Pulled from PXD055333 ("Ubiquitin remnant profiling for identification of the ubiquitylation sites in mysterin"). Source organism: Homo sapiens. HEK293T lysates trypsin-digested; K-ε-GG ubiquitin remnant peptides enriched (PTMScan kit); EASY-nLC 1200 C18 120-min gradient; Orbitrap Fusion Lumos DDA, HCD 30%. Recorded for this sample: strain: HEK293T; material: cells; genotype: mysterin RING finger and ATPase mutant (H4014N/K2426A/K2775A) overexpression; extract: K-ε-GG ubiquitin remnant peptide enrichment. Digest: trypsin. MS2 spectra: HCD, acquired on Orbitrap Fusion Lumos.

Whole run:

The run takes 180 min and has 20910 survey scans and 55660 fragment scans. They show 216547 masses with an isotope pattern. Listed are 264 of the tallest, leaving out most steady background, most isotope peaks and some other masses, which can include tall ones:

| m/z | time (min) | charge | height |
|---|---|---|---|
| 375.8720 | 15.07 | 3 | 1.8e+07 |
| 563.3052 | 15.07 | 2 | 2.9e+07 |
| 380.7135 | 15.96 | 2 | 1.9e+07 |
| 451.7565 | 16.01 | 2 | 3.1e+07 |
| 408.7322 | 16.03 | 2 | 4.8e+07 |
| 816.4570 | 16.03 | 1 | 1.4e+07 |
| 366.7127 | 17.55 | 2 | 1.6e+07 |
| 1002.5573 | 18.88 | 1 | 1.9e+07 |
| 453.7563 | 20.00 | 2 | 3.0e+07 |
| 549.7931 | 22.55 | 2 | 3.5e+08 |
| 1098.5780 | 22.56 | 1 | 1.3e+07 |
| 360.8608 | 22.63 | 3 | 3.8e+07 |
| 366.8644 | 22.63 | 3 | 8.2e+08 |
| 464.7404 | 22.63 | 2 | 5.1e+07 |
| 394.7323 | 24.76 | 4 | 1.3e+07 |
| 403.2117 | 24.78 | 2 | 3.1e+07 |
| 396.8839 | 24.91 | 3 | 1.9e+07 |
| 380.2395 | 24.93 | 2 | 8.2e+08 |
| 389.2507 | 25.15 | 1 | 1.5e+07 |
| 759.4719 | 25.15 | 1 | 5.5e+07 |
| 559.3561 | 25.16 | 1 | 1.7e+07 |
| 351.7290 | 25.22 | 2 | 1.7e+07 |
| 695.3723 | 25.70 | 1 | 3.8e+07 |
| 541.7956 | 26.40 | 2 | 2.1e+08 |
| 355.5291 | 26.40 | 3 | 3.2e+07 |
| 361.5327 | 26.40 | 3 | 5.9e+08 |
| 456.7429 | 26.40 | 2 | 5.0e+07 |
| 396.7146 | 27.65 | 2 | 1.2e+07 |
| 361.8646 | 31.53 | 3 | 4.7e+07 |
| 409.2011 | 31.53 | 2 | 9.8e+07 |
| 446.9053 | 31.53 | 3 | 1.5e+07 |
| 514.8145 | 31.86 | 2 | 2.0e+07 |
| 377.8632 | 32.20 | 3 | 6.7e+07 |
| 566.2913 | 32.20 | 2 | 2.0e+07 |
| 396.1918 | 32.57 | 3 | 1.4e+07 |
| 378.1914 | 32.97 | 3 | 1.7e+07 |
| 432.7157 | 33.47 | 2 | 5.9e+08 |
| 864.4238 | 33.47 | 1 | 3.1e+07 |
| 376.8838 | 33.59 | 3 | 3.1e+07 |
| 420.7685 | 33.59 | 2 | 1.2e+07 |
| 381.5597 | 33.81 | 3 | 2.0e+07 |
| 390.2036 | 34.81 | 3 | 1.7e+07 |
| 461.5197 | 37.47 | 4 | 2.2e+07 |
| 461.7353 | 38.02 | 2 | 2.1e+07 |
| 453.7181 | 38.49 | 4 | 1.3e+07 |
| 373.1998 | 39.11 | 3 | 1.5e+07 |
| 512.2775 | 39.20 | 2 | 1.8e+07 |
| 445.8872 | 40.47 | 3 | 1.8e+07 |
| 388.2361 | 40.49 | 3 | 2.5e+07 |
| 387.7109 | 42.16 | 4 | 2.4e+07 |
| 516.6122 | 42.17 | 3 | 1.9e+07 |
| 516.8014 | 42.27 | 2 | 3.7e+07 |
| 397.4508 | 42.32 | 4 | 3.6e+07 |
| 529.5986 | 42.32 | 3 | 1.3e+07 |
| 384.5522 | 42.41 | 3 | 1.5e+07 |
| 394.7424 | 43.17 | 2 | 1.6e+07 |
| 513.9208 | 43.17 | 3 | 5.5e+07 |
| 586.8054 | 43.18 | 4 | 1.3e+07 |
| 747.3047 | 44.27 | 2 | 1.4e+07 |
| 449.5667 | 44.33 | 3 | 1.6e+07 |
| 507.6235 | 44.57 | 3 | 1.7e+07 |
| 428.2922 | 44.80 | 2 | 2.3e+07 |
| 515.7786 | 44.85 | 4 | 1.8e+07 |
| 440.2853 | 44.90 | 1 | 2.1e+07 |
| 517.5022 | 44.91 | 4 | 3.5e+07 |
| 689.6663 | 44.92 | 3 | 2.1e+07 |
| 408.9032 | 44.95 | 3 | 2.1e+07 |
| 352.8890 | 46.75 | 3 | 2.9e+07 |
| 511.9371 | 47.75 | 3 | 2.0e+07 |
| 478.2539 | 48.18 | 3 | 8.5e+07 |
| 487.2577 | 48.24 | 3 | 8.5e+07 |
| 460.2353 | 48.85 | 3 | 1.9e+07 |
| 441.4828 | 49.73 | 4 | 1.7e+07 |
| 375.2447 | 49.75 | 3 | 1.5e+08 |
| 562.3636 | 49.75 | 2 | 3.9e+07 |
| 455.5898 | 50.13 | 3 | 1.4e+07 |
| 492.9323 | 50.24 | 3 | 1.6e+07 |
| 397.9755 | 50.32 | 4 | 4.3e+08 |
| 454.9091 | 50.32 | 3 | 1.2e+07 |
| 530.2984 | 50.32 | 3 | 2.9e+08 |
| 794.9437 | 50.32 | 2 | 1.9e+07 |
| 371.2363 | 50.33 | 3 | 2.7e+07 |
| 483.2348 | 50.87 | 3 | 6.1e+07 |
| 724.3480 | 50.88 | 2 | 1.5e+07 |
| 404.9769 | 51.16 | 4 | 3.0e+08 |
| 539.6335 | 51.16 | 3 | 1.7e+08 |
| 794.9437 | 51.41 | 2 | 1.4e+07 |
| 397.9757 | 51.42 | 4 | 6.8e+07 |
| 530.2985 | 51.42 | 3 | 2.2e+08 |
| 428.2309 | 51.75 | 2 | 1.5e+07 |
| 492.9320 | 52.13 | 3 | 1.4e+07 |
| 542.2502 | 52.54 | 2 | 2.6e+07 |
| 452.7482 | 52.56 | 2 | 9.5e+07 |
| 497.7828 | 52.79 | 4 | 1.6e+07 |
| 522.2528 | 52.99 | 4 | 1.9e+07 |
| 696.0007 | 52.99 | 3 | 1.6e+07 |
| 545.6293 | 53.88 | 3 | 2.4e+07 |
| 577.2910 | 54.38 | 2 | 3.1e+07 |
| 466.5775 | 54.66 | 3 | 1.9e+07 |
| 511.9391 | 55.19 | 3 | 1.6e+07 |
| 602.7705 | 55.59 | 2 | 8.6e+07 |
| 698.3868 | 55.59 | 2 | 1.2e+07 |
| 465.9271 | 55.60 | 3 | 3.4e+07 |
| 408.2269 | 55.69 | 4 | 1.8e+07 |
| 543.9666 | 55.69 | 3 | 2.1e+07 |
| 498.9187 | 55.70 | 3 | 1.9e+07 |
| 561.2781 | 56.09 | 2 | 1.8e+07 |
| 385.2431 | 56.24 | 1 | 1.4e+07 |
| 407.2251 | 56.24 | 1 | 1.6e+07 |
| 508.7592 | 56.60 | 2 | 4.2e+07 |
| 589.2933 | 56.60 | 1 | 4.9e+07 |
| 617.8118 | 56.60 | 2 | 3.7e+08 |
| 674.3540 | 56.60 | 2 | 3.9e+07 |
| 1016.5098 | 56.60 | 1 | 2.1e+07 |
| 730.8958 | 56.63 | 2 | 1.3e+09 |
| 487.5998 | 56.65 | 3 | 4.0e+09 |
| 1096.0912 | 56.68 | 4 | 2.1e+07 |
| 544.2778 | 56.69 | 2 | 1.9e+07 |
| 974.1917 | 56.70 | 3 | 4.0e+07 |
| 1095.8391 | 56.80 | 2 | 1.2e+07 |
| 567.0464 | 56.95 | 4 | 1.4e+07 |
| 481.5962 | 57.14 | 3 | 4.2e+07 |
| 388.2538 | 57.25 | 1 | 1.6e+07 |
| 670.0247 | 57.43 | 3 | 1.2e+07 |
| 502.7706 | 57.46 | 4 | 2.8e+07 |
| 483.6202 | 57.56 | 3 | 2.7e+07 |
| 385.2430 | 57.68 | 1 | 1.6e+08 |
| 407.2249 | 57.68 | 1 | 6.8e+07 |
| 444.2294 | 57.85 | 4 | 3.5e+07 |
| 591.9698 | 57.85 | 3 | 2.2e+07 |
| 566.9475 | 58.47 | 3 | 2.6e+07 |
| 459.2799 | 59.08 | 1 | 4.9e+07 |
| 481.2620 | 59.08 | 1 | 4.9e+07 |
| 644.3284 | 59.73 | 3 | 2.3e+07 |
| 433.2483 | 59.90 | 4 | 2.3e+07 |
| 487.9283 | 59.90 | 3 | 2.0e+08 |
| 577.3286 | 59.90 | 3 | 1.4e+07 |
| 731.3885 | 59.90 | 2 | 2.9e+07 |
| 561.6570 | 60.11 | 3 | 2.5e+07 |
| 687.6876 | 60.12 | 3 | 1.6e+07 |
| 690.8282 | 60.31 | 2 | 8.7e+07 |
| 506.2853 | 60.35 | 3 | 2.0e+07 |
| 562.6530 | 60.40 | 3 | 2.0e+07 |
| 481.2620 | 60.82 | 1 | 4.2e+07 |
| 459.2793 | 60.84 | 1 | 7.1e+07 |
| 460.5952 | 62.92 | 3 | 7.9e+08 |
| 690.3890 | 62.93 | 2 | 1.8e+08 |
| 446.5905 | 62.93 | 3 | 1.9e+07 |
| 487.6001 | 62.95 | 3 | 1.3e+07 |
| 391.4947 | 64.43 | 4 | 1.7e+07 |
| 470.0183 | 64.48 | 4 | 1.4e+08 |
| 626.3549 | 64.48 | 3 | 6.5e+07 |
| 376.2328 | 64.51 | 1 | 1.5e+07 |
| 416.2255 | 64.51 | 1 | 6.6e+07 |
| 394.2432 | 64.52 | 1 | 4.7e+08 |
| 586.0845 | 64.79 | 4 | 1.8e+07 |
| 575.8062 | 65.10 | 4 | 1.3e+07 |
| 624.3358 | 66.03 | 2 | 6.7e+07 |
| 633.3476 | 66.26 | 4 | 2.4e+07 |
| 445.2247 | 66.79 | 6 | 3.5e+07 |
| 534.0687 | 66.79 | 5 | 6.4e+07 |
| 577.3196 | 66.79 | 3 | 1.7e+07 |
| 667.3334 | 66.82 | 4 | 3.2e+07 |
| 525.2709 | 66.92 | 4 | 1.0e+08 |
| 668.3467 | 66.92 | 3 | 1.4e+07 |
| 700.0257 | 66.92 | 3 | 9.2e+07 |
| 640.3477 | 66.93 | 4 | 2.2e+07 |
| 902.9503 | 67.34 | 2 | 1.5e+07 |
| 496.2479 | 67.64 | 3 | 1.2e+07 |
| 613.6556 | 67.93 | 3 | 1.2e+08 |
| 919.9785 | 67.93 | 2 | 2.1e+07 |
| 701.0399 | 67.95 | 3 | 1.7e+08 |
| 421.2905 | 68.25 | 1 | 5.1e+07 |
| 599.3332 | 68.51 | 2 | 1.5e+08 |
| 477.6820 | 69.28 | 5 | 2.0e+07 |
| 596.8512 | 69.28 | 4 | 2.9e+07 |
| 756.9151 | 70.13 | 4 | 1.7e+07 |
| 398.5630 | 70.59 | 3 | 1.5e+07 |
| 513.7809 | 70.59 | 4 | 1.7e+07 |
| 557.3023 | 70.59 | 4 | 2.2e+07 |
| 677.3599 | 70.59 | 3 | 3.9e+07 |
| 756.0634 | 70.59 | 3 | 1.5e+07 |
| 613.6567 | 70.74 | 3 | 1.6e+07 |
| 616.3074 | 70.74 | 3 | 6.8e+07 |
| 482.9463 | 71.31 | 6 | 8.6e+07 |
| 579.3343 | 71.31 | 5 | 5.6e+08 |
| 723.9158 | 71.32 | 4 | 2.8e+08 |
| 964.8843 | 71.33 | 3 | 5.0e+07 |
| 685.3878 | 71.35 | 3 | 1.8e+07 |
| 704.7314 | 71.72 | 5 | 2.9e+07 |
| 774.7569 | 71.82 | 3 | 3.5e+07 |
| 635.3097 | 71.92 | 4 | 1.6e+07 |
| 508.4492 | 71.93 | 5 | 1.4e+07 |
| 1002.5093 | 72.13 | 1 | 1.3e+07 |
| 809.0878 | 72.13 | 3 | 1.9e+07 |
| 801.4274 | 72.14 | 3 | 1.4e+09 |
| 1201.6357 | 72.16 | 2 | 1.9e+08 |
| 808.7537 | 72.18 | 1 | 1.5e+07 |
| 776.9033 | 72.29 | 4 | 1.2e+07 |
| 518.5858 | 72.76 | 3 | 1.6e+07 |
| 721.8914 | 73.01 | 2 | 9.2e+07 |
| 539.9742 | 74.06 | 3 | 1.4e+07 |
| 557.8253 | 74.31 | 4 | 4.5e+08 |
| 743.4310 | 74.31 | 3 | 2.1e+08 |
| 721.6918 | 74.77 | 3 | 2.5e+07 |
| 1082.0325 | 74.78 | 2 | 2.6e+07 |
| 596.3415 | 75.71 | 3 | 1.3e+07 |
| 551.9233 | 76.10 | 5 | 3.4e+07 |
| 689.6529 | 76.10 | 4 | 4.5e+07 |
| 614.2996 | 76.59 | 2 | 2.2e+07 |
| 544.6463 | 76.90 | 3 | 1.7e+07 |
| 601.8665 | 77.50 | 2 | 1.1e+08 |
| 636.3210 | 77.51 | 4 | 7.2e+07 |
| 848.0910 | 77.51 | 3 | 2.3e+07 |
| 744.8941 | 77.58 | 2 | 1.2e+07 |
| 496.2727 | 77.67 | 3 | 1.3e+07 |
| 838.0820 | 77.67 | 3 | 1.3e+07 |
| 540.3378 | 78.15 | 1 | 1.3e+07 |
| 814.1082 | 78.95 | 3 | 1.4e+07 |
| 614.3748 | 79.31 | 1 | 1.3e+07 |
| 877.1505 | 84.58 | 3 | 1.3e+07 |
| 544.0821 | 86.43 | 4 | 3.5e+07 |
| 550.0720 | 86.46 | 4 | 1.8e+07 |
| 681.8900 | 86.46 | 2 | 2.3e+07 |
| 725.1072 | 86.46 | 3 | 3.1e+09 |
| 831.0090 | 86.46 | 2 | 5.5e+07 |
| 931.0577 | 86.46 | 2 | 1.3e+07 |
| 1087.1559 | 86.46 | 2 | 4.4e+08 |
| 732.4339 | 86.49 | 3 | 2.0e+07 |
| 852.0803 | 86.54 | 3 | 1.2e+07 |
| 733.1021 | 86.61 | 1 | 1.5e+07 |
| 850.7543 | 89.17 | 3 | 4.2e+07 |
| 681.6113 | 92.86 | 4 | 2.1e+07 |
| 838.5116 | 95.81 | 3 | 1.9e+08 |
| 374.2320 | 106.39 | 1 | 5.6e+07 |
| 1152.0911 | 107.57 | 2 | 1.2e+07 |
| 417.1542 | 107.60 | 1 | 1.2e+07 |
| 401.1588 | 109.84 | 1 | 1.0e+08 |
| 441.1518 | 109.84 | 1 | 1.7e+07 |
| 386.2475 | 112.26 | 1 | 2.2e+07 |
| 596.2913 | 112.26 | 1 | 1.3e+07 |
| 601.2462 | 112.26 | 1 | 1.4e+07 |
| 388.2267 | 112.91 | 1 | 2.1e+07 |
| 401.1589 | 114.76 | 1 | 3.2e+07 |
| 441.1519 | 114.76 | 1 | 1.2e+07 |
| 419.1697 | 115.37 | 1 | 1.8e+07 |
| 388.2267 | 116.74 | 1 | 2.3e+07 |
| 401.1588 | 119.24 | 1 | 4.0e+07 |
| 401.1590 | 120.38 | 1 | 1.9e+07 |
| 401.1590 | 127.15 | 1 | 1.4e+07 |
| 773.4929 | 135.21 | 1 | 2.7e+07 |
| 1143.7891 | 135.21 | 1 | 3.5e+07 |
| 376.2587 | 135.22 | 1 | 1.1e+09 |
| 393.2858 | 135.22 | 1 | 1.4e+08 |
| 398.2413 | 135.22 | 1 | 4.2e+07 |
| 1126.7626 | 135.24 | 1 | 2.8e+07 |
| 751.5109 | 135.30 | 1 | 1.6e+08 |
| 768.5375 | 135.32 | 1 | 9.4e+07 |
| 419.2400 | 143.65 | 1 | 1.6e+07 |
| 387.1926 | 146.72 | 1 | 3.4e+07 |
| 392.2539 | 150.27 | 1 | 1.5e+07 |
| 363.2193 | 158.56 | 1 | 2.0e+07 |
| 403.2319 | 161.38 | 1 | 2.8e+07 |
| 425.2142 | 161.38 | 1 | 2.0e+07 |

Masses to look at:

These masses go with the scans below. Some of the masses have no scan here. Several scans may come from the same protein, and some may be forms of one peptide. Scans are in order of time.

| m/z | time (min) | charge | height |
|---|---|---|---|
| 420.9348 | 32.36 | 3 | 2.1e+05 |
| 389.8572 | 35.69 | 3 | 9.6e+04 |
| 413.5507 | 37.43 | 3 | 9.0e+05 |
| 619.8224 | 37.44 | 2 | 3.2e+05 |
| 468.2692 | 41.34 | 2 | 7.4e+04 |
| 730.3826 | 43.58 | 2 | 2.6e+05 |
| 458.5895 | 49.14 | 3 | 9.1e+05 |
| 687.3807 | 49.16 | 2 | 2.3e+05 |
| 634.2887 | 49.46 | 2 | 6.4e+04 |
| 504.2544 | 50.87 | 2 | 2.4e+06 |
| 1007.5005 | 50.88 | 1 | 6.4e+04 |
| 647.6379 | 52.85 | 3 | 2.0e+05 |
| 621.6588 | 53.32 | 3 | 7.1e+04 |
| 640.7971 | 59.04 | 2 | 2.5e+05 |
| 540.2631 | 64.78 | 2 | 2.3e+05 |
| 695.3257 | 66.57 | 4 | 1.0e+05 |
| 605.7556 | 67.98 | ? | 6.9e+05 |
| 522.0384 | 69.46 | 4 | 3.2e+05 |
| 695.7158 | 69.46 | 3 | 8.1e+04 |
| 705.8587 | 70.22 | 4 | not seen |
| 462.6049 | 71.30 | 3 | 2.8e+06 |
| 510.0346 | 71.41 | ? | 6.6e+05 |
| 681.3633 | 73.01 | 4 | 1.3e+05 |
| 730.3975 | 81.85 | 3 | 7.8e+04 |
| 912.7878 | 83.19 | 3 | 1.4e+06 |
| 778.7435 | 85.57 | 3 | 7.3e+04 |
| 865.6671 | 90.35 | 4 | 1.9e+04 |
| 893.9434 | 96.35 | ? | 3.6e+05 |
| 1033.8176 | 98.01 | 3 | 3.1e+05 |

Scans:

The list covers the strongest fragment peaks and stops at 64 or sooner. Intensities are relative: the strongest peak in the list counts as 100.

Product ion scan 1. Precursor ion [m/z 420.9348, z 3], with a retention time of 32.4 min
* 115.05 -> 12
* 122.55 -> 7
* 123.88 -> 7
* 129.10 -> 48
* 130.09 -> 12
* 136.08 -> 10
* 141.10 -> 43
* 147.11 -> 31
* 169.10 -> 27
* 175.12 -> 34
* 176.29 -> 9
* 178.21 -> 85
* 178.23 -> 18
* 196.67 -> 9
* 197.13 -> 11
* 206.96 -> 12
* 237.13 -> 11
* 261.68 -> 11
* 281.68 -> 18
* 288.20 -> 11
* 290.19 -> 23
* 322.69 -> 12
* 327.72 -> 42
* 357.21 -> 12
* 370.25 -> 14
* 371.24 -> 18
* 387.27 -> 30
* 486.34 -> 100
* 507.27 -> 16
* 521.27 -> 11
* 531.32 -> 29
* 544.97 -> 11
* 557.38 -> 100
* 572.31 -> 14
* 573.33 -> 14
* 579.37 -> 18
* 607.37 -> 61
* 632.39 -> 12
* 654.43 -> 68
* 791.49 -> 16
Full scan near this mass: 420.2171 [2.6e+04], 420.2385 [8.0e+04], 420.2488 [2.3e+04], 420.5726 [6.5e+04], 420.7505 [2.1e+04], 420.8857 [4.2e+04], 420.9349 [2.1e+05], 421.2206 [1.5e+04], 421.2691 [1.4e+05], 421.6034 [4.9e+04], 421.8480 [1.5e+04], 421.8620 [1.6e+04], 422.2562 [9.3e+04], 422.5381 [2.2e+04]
First choice: KK(gg)VHPAVVIR [medium]; else K(gg)KVHPAVVIR [very low]
The site of the modification is ambiguous.
Fragment assignments (top candidate): {"141.10": "int(PA-CO)", "169.10": "int(PA)", "175.12": "y1", "237.13": "int(VH)", "288.20": "y2", "327.72": "y6(2+)", "370.25": "y3-NH3", "371.24": "b2", "387.27": "y3", "486.34": "y4", "557.38": "y5", "579.37": "a4", "607.37": "b4", "654.43": "y6", "791.49": "y7"}

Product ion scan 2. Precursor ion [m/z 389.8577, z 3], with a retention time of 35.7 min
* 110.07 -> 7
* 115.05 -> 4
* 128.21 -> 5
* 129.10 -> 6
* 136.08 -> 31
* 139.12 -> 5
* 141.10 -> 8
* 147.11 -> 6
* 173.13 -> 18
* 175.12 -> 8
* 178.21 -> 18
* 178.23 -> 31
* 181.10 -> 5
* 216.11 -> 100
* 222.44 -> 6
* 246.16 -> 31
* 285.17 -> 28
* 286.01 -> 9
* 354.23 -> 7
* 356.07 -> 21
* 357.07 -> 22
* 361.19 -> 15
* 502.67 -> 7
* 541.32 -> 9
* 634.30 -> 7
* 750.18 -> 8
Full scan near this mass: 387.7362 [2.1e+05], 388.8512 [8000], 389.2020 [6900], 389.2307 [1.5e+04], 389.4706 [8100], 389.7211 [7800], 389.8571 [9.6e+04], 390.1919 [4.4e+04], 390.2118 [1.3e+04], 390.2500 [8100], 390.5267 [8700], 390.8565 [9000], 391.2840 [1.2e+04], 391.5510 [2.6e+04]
First choice: YQK(gg)C(cam)LDAR [fairly high]
Fragment assignments: {"136.08": "immonium Y", "175.12": "y1", "181.10": "y3(2+)", "246.16": "y2", "361.19": "y3", "634.30": "y5"}

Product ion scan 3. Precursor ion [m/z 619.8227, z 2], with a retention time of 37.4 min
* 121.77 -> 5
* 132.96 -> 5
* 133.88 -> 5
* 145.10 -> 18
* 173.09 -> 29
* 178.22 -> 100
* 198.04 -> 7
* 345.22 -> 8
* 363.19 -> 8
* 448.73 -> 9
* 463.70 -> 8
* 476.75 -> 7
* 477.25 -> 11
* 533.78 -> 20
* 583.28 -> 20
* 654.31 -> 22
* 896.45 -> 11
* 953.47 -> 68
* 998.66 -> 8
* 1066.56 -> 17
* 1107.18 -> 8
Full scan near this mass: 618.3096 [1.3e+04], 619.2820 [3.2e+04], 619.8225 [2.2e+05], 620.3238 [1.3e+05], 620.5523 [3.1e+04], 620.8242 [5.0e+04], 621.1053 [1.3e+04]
First choice: TAIGK(gg)AGYTDK [high]
Fragment assignments: {"145.10": "a2", "173.09": "b2", "363.19": "y3", "448.73": "y7(2+)", "533.78": "y9(2+)", "583.28": "y5", "654.31": "y6", "896.45": "y7", "953.47": "y8", "1066.56": "y9"}

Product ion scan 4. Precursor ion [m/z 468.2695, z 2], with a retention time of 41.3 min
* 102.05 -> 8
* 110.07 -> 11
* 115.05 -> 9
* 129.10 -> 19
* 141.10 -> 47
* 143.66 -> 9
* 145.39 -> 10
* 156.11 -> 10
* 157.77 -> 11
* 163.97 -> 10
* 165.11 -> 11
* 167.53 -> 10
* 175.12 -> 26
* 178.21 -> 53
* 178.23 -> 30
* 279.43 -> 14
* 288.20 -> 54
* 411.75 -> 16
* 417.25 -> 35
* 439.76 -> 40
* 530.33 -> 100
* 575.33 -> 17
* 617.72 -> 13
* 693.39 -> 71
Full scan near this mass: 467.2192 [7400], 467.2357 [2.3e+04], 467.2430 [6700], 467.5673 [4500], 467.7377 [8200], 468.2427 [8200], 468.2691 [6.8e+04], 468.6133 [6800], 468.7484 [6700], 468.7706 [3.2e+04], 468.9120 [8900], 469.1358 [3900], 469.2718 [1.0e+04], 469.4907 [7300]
First choice: no confident match

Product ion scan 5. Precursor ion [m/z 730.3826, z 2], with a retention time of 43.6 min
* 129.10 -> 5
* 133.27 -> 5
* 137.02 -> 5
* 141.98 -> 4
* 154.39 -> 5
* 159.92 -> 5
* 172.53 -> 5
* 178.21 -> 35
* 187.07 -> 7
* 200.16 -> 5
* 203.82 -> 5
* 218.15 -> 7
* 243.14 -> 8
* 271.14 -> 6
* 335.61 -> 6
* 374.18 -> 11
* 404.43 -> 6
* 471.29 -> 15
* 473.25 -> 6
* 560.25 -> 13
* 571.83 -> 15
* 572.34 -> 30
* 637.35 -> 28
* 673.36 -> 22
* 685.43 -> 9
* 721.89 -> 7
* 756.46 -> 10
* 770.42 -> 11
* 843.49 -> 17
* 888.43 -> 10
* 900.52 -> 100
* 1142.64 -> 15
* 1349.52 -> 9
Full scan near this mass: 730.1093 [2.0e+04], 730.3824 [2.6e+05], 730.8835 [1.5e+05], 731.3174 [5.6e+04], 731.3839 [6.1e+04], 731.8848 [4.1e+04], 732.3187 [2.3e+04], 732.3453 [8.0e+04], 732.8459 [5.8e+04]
First choice: GEMK(gg)GSAITGPVAK [high]
Fragment assignments: {"129.10": "y1-H2O", "187.07": "b2", "218.15": "y2", "374.18": "int(MK(gg))", "471.29": "y5", "560.25": "b4", "571.83": "y11(2+)", "572.34": "y6", "637.35": "y12(2+)", "685.43": "y7", "756.46": "y8", "843.49": "y9", "888.43": "b8", "900.52": "y10", "1142.64": "y11"}

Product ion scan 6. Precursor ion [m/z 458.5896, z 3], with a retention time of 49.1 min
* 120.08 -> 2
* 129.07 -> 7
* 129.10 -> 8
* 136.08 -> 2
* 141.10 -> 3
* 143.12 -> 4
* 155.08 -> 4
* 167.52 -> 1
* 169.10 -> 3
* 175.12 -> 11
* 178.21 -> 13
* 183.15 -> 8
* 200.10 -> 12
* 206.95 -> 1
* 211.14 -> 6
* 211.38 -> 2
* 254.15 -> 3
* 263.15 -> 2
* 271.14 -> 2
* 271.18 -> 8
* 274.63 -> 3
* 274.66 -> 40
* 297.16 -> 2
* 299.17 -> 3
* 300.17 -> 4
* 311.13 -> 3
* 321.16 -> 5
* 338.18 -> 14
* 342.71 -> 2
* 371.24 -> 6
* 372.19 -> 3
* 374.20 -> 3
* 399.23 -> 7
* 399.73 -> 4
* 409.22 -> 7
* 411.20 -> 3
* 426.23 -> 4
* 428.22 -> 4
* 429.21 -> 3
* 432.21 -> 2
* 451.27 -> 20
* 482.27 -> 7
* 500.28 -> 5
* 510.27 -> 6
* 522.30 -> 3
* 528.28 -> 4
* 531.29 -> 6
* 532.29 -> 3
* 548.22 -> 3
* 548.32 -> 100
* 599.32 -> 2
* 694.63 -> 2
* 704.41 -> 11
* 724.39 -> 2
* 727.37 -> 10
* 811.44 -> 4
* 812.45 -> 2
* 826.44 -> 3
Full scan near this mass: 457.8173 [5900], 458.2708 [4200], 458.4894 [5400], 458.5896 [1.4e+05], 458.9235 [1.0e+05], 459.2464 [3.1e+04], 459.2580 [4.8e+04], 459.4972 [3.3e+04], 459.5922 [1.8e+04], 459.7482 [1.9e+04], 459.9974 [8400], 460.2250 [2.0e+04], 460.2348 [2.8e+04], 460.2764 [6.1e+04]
First choice: AGAVEK(gg)GVPLYR [high]
Fragment assignments: {"129.07": "b2", "136.08": "immonium Y", "175.12": "y1", "183.15": "int(PL-CO)", "200.10": "b3", "211.14": "int(PL)", "254.15": "int(GVP)", "271.18": "a4", "274.66": "y4(2+)", "299.17": "b4", "321.16": "y2-NH3", "338.18": "y2", "372.19": "int(EK(gg))", "374.20": "int(PLY)", "399.23": "int(K(gg)GV)", "411.20": "int(EK(gg)G-H2O)", "428.22": "b5", "429.21": "int(EK(gg)G)", "451.27": "y3", "528.28": "int(VEK(gg)G)", "531.29": "y4-NH3", "548.32": "y4", "704.41": "y6", "727.37": "b7", "826.44": "b8"}

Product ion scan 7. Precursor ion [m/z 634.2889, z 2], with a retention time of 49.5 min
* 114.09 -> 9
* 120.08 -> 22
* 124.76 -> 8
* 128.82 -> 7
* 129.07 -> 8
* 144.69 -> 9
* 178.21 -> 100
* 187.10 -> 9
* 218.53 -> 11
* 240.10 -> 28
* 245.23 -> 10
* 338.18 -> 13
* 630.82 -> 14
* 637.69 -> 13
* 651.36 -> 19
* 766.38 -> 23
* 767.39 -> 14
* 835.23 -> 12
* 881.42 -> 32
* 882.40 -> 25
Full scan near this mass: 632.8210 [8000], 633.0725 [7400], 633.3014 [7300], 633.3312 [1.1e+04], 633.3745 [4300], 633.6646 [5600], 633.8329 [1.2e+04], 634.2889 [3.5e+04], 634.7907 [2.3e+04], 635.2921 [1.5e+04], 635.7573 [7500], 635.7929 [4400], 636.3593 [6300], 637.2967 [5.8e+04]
First choice: (pyro)-QQFDDAK(gg)YR [high]
Fragment assignments: {"120.08": "immonium F", "240.10": "b2", "338.18": "y2", "651.36": "y4", "766.38": "y5", "881.42": "y6"}

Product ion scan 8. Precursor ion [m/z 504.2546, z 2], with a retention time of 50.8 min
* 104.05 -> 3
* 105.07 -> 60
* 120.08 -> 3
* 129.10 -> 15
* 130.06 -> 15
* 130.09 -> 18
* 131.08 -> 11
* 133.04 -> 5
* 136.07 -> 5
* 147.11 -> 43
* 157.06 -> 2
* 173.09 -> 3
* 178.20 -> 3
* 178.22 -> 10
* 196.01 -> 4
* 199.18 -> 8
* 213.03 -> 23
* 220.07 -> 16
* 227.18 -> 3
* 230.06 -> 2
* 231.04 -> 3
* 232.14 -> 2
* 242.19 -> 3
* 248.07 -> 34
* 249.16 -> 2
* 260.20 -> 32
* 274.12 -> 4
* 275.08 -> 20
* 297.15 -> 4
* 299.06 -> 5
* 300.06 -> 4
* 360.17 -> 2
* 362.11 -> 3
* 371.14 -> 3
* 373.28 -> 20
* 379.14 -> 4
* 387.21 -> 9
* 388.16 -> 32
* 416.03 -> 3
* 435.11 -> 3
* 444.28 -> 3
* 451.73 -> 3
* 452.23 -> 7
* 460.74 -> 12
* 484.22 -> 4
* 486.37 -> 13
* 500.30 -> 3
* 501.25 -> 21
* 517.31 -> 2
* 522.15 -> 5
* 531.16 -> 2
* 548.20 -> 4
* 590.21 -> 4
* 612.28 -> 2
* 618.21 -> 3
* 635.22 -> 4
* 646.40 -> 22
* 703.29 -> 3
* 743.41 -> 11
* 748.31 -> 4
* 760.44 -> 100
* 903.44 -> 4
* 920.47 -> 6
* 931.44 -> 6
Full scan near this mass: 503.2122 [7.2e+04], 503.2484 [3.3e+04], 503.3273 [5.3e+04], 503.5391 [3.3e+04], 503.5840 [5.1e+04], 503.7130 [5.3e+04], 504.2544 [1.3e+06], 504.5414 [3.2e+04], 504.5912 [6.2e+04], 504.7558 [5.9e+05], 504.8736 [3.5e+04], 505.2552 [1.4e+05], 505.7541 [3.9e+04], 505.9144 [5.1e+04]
First choice: SC(cam)NC(cam)LLLK [high]
Fragment assignments: {"129.10": "y1-H2O", "130.09": "y1-NH3", "133.04": "immonium C(cam)", "147.11": "y1", "199.18": "int(LL-CO)", "220.07": "a2", "227.18": "int(LL)", "230.06": "b2-H2O", "242.19": "y2-H2O", "248.07": "b2", "260.20": "y2", "274.12": "int(C(cam)L)", "275.08": "int(C(cam)N)", "362.11": "b3", "373.28": "y3", "387.21": "int(C(cam)LL)", "388.16": "int(NC(cam)L)", "435.11": "int(C(cam)NC(cam))", "452.23": "y7-NH3(2+)", "460.74": "y7(2+)", "486.37": "y4", "501.25": "int(NC(cam)LL)", "522.15": "b4", "548.20": "int(C(cam)NC(cam)L)", "635.22": "b5", "646.40": "y5", "743.41": "y6-NH3", "748.31": "b6", "760.44": "y6", "903.44": "y7-NH3", "920.47": "y7"}

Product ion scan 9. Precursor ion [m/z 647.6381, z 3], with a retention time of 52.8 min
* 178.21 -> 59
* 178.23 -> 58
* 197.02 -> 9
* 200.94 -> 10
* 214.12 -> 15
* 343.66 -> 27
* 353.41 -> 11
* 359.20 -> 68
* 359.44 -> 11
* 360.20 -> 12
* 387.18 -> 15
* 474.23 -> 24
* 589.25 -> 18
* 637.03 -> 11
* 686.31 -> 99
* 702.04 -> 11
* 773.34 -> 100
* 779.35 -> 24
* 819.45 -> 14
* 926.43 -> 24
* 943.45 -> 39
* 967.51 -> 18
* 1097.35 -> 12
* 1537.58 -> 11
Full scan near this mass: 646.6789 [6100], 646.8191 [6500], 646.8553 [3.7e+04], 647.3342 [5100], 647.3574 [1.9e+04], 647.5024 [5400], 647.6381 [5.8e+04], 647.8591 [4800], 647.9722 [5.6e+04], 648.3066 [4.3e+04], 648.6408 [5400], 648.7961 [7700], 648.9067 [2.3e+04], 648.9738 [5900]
First choice: SGKYDLDFK(gg)SPDDPSR [fairly high]
Fragment assignments: {"343.66": "y6(2+)", "359.20": "y3", "474.23": "y4", "589.25": "y5", "686.31": "y6", "773.34": "y7", "779.35": "b7", "926.43": "b8"}

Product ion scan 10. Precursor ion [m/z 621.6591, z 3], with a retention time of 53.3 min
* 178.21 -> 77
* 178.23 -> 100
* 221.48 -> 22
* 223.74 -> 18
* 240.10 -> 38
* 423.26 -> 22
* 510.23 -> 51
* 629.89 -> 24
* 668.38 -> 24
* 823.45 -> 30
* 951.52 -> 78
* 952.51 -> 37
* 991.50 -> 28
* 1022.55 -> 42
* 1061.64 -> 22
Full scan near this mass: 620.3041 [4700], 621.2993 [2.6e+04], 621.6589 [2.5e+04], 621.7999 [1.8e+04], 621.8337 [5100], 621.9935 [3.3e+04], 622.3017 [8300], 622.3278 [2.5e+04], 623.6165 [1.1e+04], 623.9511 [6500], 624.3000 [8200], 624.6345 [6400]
First choice: EQGNVK(gg)AAGASDVVLYK [fairly high]
Fragment assignments: {"240.10": "b2-H2O", "423.26": "y3", "510.23": "b5-H2O", "668.38": "y12(2+)", "823.45": "y7", "951.52": "y9", "1022.55": "y10"}

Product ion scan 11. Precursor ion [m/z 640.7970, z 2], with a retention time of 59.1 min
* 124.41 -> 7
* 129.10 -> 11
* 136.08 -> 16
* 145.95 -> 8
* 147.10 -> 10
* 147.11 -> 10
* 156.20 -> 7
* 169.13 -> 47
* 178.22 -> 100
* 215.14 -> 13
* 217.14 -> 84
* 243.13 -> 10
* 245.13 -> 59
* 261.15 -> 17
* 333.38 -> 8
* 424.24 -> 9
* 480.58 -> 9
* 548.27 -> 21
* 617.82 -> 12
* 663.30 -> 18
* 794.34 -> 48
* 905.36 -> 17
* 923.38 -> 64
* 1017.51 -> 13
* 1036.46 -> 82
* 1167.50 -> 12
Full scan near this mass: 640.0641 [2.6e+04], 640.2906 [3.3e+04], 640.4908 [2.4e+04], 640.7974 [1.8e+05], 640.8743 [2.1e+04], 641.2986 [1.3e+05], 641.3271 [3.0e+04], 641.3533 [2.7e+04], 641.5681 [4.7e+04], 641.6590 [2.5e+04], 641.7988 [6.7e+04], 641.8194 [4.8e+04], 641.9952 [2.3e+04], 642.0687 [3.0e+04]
First choice: LMIEMDGTENK [high]
Fragment assignments: {"129.10": "y1-H2O", "147.11": "y1", "215.14": "int(IE-CO)", "217.14": "a2", "243.13": "int(IE)", "245.13": "b2", "261.15": "y2", "548.27": "y5", "663.30": "y6", "794.34": "y7", "905.36": "y8-H2O", "923.38": "y8", "1036.46": "y9", "1167.50": "y10"}

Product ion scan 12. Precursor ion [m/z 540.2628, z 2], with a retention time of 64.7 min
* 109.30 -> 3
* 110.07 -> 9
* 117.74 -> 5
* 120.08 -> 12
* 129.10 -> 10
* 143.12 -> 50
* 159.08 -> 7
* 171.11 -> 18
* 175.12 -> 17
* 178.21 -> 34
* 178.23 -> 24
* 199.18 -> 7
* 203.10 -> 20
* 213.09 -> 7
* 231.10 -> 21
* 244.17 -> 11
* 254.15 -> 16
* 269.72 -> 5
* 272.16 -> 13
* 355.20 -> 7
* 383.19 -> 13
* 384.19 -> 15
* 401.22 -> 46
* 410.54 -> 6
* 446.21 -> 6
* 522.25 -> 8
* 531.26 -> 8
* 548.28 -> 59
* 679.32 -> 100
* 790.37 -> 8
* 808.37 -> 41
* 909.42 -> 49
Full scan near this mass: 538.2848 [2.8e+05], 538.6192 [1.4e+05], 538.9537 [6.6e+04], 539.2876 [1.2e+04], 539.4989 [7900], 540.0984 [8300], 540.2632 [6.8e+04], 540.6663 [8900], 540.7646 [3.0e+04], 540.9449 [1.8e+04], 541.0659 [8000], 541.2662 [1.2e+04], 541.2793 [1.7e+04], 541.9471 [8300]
First choice: GLTEMFPER [high]
Fragment assignments: {"120.08": "immonium F", "143.12": "a2", "171.11": "b2", "175.12": "y1", "203.10": "int(TE-CO)", "213.09": "int(TE-H2O)", "231.10": "int(TE)", "244.17": "a3", "254.15": "b3-H2O", "272.16": "b3", "383.19": "b4-H2O", "384.19": "y3-NH3", "401.22": "y3", "446.21": "y7-H2O(2+)", "531.26": "precursor-H2O(2+)", "548.28": "y4", "808.37": "y6", "909.42": "y7"}

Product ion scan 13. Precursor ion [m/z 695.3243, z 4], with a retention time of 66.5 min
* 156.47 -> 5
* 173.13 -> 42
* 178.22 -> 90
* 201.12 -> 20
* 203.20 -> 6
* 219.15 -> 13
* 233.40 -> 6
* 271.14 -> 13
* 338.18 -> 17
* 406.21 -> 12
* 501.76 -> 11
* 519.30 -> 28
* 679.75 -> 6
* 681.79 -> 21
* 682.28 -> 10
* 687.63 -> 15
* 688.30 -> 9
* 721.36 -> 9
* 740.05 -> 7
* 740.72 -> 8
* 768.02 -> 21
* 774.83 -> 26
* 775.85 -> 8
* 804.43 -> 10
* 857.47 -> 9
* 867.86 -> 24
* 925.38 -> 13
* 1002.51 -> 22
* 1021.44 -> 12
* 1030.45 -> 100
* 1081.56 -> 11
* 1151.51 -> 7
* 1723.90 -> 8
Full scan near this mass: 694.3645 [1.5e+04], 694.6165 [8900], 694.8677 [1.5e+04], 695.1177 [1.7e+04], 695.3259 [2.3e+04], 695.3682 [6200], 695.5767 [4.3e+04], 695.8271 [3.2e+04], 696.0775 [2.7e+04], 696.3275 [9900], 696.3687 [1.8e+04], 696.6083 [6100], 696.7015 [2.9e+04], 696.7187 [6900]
First choice: SLIYK(gg)PLDGEWGTNPRDEEC(cam)ER [fairly high]
Fragment assignments: {"173.13": "a2", "201.12": "b2", "406.21": "int(YK(gg))", "519.30": "int(IYK(gg))", "681.79": "y11(2+)", "768.02": "y18(3+)", "774.83": "y12(2+)", "867.86": "y14(2+)", "925.38": "y15(2+)", "1021.44": "y17-H2O(2+)", "1030.45": "y17(2+)", "1151.51": "y18(2+)"}

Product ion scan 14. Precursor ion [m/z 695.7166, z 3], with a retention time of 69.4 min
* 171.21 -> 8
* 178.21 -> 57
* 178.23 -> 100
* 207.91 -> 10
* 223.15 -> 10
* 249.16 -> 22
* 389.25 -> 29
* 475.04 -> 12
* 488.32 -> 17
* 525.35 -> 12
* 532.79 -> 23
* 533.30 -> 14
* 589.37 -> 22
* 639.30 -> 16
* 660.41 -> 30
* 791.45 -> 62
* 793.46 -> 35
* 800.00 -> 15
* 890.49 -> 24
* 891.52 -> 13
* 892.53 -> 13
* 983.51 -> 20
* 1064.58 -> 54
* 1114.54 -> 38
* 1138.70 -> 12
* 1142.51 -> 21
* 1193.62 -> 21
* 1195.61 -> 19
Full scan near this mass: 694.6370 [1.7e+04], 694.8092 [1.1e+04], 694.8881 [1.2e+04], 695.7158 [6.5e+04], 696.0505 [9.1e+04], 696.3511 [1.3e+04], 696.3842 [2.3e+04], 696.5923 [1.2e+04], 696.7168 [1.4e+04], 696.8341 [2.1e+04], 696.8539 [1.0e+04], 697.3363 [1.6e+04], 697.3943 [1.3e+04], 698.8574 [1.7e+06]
First choice: LNRLPAAGVGDMVMATVK(gg)K [high]
Fragment assignments: {"249.16": "b4(2+)", "389.25": "y2", "488.32": "y3", "532.79": "b11(2+)", "589.37": "y4", "660.41": "y5", "791.45": "y6", "793.46": "b8", "892.53": "b9", "1064.58": "b11", "1193.62": "y10", "1195.61": "b12"}

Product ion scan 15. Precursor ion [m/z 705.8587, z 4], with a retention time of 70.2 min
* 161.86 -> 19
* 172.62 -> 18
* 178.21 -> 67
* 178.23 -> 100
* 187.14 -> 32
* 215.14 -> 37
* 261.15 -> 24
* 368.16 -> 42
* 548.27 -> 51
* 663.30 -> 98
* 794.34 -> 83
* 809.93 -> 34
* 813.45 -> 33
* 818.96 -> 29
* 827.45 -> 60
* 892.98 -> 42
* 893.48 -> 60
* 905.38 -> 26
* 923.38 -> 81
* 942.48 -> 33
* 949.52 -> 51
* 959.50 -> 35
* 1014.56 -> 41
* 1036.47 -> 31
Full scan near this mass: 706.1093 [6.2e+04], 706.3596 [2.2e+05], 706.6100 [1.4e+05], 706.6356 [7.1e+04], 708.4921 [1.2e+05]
Compared with scan 11, this peptide measures about 1539.83 Da heavier. Recurring here: scan 11's y2, y5, y6, y7, y8 and y9.
First choice: KLNVTEQEKIDK(gg)LMIEMDGTENK [low]; else KLNVTEQEK(gg)IDKLMIEMDGTENK [low]
The site of the modification is ambiguous.
Fragment assignments (top candidate): {"261.15": "y2", "548.27": "y5", "663.30": "y6", "794.34": "y7", "813.45": "b7", "818.96": "b13-NH3(2+)", "827.45": "b13(2+)", "892.98": "b14(2+)", "893.48": "b14(2+) isotope", "905.38": "y8-H2O", "923.38": "y8", "942.48": "b8", "949.52": "b15(2+)", "1036.47": "y9"}

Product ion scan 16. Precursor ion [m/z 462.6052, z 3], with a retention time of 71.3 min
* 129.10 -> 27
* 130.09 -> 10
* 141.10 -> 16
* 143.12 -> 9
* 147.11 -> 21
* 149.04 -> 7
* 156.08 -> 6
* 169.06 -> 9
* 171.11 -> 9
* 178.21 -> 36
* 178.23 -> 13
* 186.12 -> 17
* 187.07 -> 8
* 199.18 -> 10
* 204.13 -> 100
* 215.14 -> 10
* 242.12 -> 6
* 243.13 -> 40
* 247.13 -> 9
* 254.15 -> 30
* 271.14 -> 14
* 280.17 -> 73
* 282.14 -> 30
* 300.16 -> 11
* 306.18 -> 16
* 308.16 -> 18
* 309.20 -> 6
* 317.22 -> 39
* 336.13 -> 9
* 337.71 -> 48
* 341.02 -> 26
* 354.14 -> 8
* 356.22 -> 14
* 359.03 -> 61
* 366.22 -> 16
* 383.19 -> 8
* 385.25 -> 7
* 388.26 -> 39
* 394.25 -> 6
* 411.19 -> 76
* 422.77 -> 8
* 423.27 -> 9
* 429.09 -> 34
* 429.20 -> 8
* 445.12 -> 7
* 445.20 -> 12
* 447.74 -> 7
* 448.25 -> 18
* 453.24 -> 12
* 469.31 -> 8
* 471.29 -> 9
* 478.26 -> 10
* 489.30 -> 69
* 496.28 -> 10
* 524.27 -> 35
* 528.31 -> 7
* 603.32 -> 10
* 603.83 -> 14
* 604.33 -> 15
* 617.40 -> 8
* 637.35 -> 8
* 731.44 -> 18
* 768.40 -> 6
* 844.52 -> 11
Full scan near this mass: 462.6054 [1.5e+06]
First choice: EGLELLK(gg)TAIGK [high]
Fragment assignments: {"129.10": "y1-H2O", "130.09": "y1-NH3", "143.12": "int(GL-CO)", "147.11": "y1", "169.06": "b2-H2O", "171.11": "int(GL)", "186.12": "y2-H2O", "187.07": "b2", "204.13": "y2", "215.14": "int(LE-CO)", "243.13": "int(LE)", "282.14": "b3-H2O", "300.16": "b3", "317.22": "y3", "366.22": "y6(2+)", "388.26": "y4", "411.19": "b4-H2O", "422.77": "y7(2+)", "429.20": "b4", "469.31": "int(LLK(gg))", "471.29": "y5-H2O", "489.30": "y5", "524.27": "b5-H2O", "528.31": "int(LK(gg)TA)", "637.35": "b6-H2O", "731.44": "y6", "844.52": "y7"}

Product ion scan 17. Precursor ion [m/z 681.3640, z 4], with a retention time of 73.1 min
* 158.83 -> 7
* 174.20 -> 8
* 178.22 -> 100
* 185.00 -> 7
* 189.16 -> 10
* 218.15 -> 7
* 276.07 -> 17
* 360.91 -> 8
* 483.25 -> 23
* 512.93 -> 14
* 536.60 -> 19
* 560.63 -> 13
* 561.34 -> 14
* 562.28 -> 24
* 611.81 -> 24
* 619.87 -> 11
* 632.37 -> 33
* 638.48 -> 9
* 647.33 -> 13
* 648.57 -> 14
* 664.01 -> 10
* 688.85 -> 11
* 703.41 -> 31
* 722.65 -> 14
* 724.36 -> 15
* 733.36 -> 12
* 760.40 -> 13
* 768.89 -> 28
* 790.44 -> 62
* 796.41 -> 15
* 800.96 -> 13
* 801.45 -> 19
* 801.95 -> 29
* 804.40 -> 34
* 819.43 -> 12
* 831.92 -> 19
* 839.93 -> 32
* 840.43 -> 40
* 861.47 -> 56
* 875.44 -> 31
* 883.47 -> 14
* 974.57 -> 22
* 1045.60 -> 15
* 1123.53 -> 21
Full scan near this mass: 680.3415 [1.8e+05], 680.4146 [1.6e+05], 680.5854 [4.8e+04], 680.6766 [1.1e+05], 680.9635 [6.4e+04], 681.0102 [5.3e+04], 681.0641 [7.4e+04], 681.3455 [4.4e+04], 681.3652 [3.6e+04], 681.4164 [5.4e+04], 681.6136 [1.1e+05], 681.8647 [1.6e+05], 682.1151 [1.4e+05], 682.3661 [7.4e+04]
First choice: no confident match

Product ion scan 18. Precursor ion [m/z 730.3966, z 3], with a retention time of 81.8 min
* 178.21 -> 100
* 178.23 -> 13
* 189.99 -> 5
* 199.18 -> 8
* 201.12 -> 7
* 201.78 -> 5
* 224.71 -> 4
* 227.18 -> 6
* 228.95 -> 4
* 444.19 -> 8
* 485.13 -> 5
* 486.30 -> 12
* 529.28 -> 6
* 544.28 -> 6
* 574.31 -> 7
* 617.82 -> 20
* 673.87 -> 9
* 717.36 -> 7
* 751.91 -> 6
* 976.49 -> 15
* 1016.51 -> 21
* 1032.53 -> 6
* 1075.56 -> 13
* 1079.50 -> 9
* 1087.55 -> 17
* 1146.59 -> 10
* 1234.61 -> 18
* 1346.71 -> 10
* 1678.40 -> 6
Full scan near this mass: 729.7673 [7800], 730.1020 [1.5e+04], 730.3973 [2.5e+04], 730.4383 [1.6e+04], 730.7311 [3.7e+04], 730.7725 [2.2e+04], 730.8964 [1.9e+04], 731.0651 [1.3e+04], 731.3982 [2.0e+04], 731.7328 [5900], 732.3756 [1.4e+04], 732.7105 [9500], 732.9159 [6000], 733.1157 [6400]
First choice: FGANAILGVSLAVC(cam)K(gg)AGAVEK [fairly high]
Fragment assignments: {"444.19": "b5-NH3", "529.28": "y9-H2O(2+)", "574.31": "y6", "673.87": "y12(2+)", "751.91": "y14(2+)", "976.49": "y8", "1075.56": "y9", "1146.59": "y10", "1346.71": "y12"}

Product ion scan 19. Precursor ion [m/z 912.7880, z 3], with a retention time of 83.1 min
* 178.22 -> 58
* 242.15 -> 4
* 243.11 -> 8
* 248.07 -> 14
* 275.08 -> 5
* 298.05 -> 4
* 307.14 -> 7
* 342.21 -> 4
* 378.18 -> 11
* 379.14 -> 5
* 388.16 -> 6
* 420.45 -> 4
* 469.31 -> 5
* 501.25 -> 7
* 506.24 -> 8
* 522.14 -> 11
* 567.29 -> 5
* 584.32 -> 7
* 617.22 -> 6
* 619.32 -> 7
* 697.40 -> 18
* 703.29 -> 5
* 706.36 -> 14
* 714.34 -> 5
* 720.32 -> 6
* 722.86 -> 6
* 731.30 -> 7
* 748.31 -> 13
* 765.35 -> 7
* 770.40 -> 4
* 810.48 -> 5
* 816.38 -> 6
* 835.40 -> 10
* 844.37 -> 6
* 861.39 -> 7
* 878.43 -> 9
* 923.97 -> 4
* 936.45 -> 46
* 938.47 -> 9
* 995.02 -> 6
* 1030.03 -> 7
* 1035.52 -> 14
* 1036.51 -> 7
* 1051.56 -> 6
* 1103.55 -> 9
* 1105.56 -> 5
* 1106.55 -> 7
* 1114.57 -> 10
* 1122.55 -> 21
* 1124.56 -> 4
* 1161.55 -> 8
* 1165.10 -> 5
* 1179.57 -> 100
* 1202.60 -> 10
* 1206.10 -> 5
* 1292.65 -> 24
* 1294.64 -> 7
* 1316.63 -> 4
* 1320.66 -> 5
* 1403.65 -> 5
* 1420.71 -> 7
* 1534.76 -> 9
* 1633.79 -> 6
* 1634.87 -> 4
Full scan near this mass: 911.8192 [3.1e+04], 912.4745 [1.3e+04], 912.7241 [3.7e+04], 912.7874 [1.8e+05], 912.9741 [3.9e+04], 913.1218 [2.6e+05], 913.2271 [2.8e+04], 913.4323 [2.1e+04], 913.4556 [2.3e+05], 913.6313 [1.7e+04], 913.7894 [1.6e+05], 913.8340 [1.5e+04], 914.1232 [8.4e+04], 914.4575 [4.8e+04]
Against scan 8, this peptide measures about 1728.85 Da heavier. Recurring here: that scan's b2, b4 and b6.
First choice: SC(cam)NC(cam)LLLK(gg)VNQIGSVTESLQAC(cam)K [high]
Fragment assignments: {"242.15": "int(QI)", "243.11": "int(NQ)", "248.07": "b2", "275.08": "int(C(cam)N)", "307.14": "y2", "342.21": "int(K(gg)V)", "378.18": "y3", "388.16": "int(NC(cam)L)", "469.31": "int(LLK(gg))", "501.25": "int(NC(cam)LL)", "506.24": "y4", "522.14": "b4", "584.32": "int(K(gg)VNQ)", "617.22": "b5-H2O", "619.32": "y5", "706.36": "y6", "714.34": "b11-NH3(2+)", "720.32": "a6", "722.86": "b11(2+)", "748.31": "b6", "770.40": "b12-H2O(2+)", "835.40": "y7", "844.37": "b7-NH3", "861.39": "b7", "936.45": "y8", "995.02": "y17(2+)", "1035.52": "y9", "1051.56": "y18(2+)", "1103.55": "b8", "1122.55": "y10", "1161.55": "y11-H2O", "1179.57": "y11", "1202.60": "b9", "1292.65": "y12", "1316.63": "b10", "1420.71": "y13", "1534.76": "y14"}

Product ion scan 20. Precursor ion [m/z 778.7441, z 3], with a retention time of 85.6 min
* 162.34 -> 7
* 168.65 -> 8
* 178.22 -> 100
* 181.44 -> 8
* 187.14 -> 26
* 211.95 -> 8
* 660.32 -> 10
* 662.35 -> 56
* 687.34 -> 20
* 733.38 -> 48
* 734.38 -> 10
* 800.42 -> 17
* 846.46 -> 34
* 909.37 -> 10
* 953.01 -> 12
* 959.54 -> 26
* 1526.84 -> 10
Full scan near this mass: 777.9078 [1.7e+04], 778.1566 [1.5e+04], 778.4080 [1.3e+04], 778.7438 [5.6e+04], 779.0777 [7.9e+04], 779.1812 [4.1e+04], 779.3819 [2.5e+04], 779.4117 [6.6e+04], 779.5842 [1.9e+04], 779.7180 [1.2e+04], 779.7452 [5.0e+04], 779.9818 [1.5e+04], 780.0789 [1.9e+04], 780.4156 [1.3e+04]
First choice: VAC(cam)ETVAK(gg)TGMILLAGEITSR [fairly high]
Fragment assignments: {"660.32": "b6", "662.35": "y6", "733.38": "y7", "846.46": "y8", "959.54": "y9"}

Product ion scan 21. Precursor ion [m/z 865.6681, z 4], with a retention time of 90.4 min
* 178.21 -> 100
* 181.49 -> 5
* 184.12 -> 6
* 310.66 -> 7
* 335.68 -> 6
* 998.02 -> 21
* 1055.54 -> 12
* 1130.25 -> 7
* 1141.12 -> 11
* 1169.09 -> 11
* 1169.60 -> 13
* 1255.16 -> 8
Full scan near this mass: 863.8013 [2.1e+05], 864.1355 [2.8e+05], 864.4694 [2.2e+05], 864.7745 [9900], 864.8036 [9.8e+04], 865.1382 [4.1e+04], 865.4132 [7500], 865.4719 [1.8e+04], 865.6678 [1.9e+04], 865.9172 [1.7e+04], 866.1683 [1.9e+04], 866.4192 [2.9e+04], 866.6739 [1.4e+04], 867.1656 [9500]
First choice: (ac)-MDSSSSSSAAGLGAVDPQLQHFIEVETQK(gg)QR [low]
Fragment assignments: {"998.02": "y15(2+)", "1055.54": "y16(2+)", "1169.09": "y19(2+)"}

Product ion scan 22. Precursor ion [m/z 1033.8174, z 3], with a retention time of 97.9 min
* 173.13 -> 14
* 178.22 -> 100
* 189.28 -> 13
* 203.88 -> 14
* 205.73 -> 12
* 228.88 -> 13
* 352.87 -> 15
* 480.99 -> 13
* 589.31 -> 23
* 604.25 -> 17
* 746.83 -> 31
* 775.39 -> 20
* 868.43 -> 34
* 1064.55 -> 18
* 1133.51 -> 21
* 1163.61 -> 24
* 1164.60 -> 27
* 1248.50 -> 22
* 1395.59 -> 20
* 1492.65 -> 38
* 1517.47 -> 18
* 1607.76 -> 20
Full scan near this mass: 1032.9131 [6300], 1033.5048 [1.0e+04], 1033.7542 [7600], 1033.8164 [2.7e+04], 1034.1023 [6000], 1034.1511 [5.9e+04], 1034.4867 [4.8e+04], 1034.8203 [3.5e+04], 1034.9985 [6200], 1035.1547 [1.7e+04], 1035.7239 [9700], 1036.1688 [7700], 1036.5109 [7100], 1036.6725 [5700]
First choice: SFIK(gg)DYPVVSIEDPFDQDDWGAWQK [fairly high]
Fragment assignments: {"589.31": "y5", "746.83": "y12(2+)", "775.39": "y6", "868.43": "b6", "1064.55": "b8", "1133.51": "y9", "1163.61": "b9", "1395.59": "y11", "1492.65": "y12"}

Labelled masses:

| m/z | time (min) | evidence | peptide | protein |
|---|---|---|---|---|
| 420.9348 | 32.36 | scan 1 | KK(gg)VHPAVVIR (site uncertain) | RPL23 |
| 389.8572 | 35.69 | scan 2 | YQK(gg)C(cam)LDAR | APBB1 |
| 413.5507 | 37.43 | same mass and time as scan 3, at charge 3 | TAIGK(gg)AGYTDK | ENO1 |
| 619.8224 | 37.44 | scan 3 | TAIGK(gg)AGYTDK | ENO1 |
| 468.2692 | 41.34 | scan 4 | not assigned | - |
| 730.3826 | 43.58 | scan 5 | GEMK(gg)GSAITGPVAK | RPL23 |
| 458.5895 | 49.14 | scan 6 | AGAVEK(gg)GVPLYR | ENO1 |
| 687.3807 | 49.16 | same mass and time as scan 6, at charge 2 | AGAVEK(gg)GVPLYR | ENO1 |
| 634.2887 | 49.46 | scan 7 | (pyro)-QQFDDAK(gg)YR | PHIP |
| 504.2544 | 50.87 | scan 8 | SC(cam)NC(cam)LLLK | ENO1 |
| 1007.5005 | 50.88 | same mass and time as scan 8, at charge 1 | SC(cam)NC(cam)LLLK | ENO1 |
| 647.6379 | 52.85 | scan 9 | SGKYDLDFK(gg)SPDDPSR | ENO1 |
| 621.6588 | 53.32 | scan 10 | EQGNVK(gg)AAGASDVVLYK | FARSB |
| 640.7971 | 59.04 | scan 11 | LMIEMDGTENK | ENO1 |
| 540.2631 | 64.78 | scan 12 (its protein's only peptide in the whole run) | GLTEMFPER | TOMM22 (rests on one peptide) |
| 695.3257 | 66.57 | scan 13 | SLIYK(gg)PLDGEWGTNPRDEEC(cam)ER | PHIP |
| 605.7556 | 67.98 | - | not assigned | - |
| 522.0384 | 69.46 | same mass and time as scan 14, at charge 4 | LNRLPAAGVGDMVMATVK(gg)K | RPL23 |
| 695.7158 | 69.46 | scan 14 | LNRLPAAGVGDMVMATVK(gg)K | RPL23 |
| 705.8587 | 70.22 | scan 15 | KLNVTEQEKIDK(gg)LMIEMDGTENK (site uncertain) | ENO1 |
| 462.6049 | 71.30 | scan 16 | EGLELLK(gg)TAIGK | ENO1 |
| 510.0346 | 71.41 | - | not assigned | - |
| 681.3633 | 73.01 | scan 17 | not assigned | - |
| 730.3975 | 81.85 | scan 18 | FGANAILGVSLAVC(cam)K(gg)AGAVEK | ENO1 |
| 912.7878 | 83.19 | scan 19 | SC(cam)NC(cam)LLLK(gg)VNQIGSVTESLQAC(cam)K | ENO1 |
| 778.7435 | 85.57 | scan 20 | VAC(cam)ETVAK(gg)TGMILLAGEITSR | MAT2A |
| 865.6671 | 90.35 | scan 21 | (ac)-MDSSSSSSAAGLGAVDPQLQHFIEVETQK(gg)QR (uncertain) | TIMM8A, if the peptide is right |
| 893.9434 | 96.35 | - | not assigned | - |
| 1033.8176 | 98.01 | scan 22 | SFIK(gg)DYPVVSIEDPFDQDDWGAWQK | ENO1 |

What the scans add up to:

- Scans 1, 5 and 14: 3 peptides of Large ribosomal subunit protein uL14 (RPL23, P62829). These scans cover residues 49-67, 74-83 and 110-123 of its 140 residues.
- Scans 3, 6, 8, 9, 11, 15, 16, 18, 19 and 22: 10 peptides of Alpha-enolase (ENO1, P06733). These scans cover residues 81-103, 106-132, 222-239, 254-269, 282-306 and 336-358 of its 434 residues.
- Scans 7 and 13: 2 peptides of PH-interacting protein (PHIP, Q8WWQ0). These scans cover residues 1056-1064 and 1146-1167 of its 1821 residues.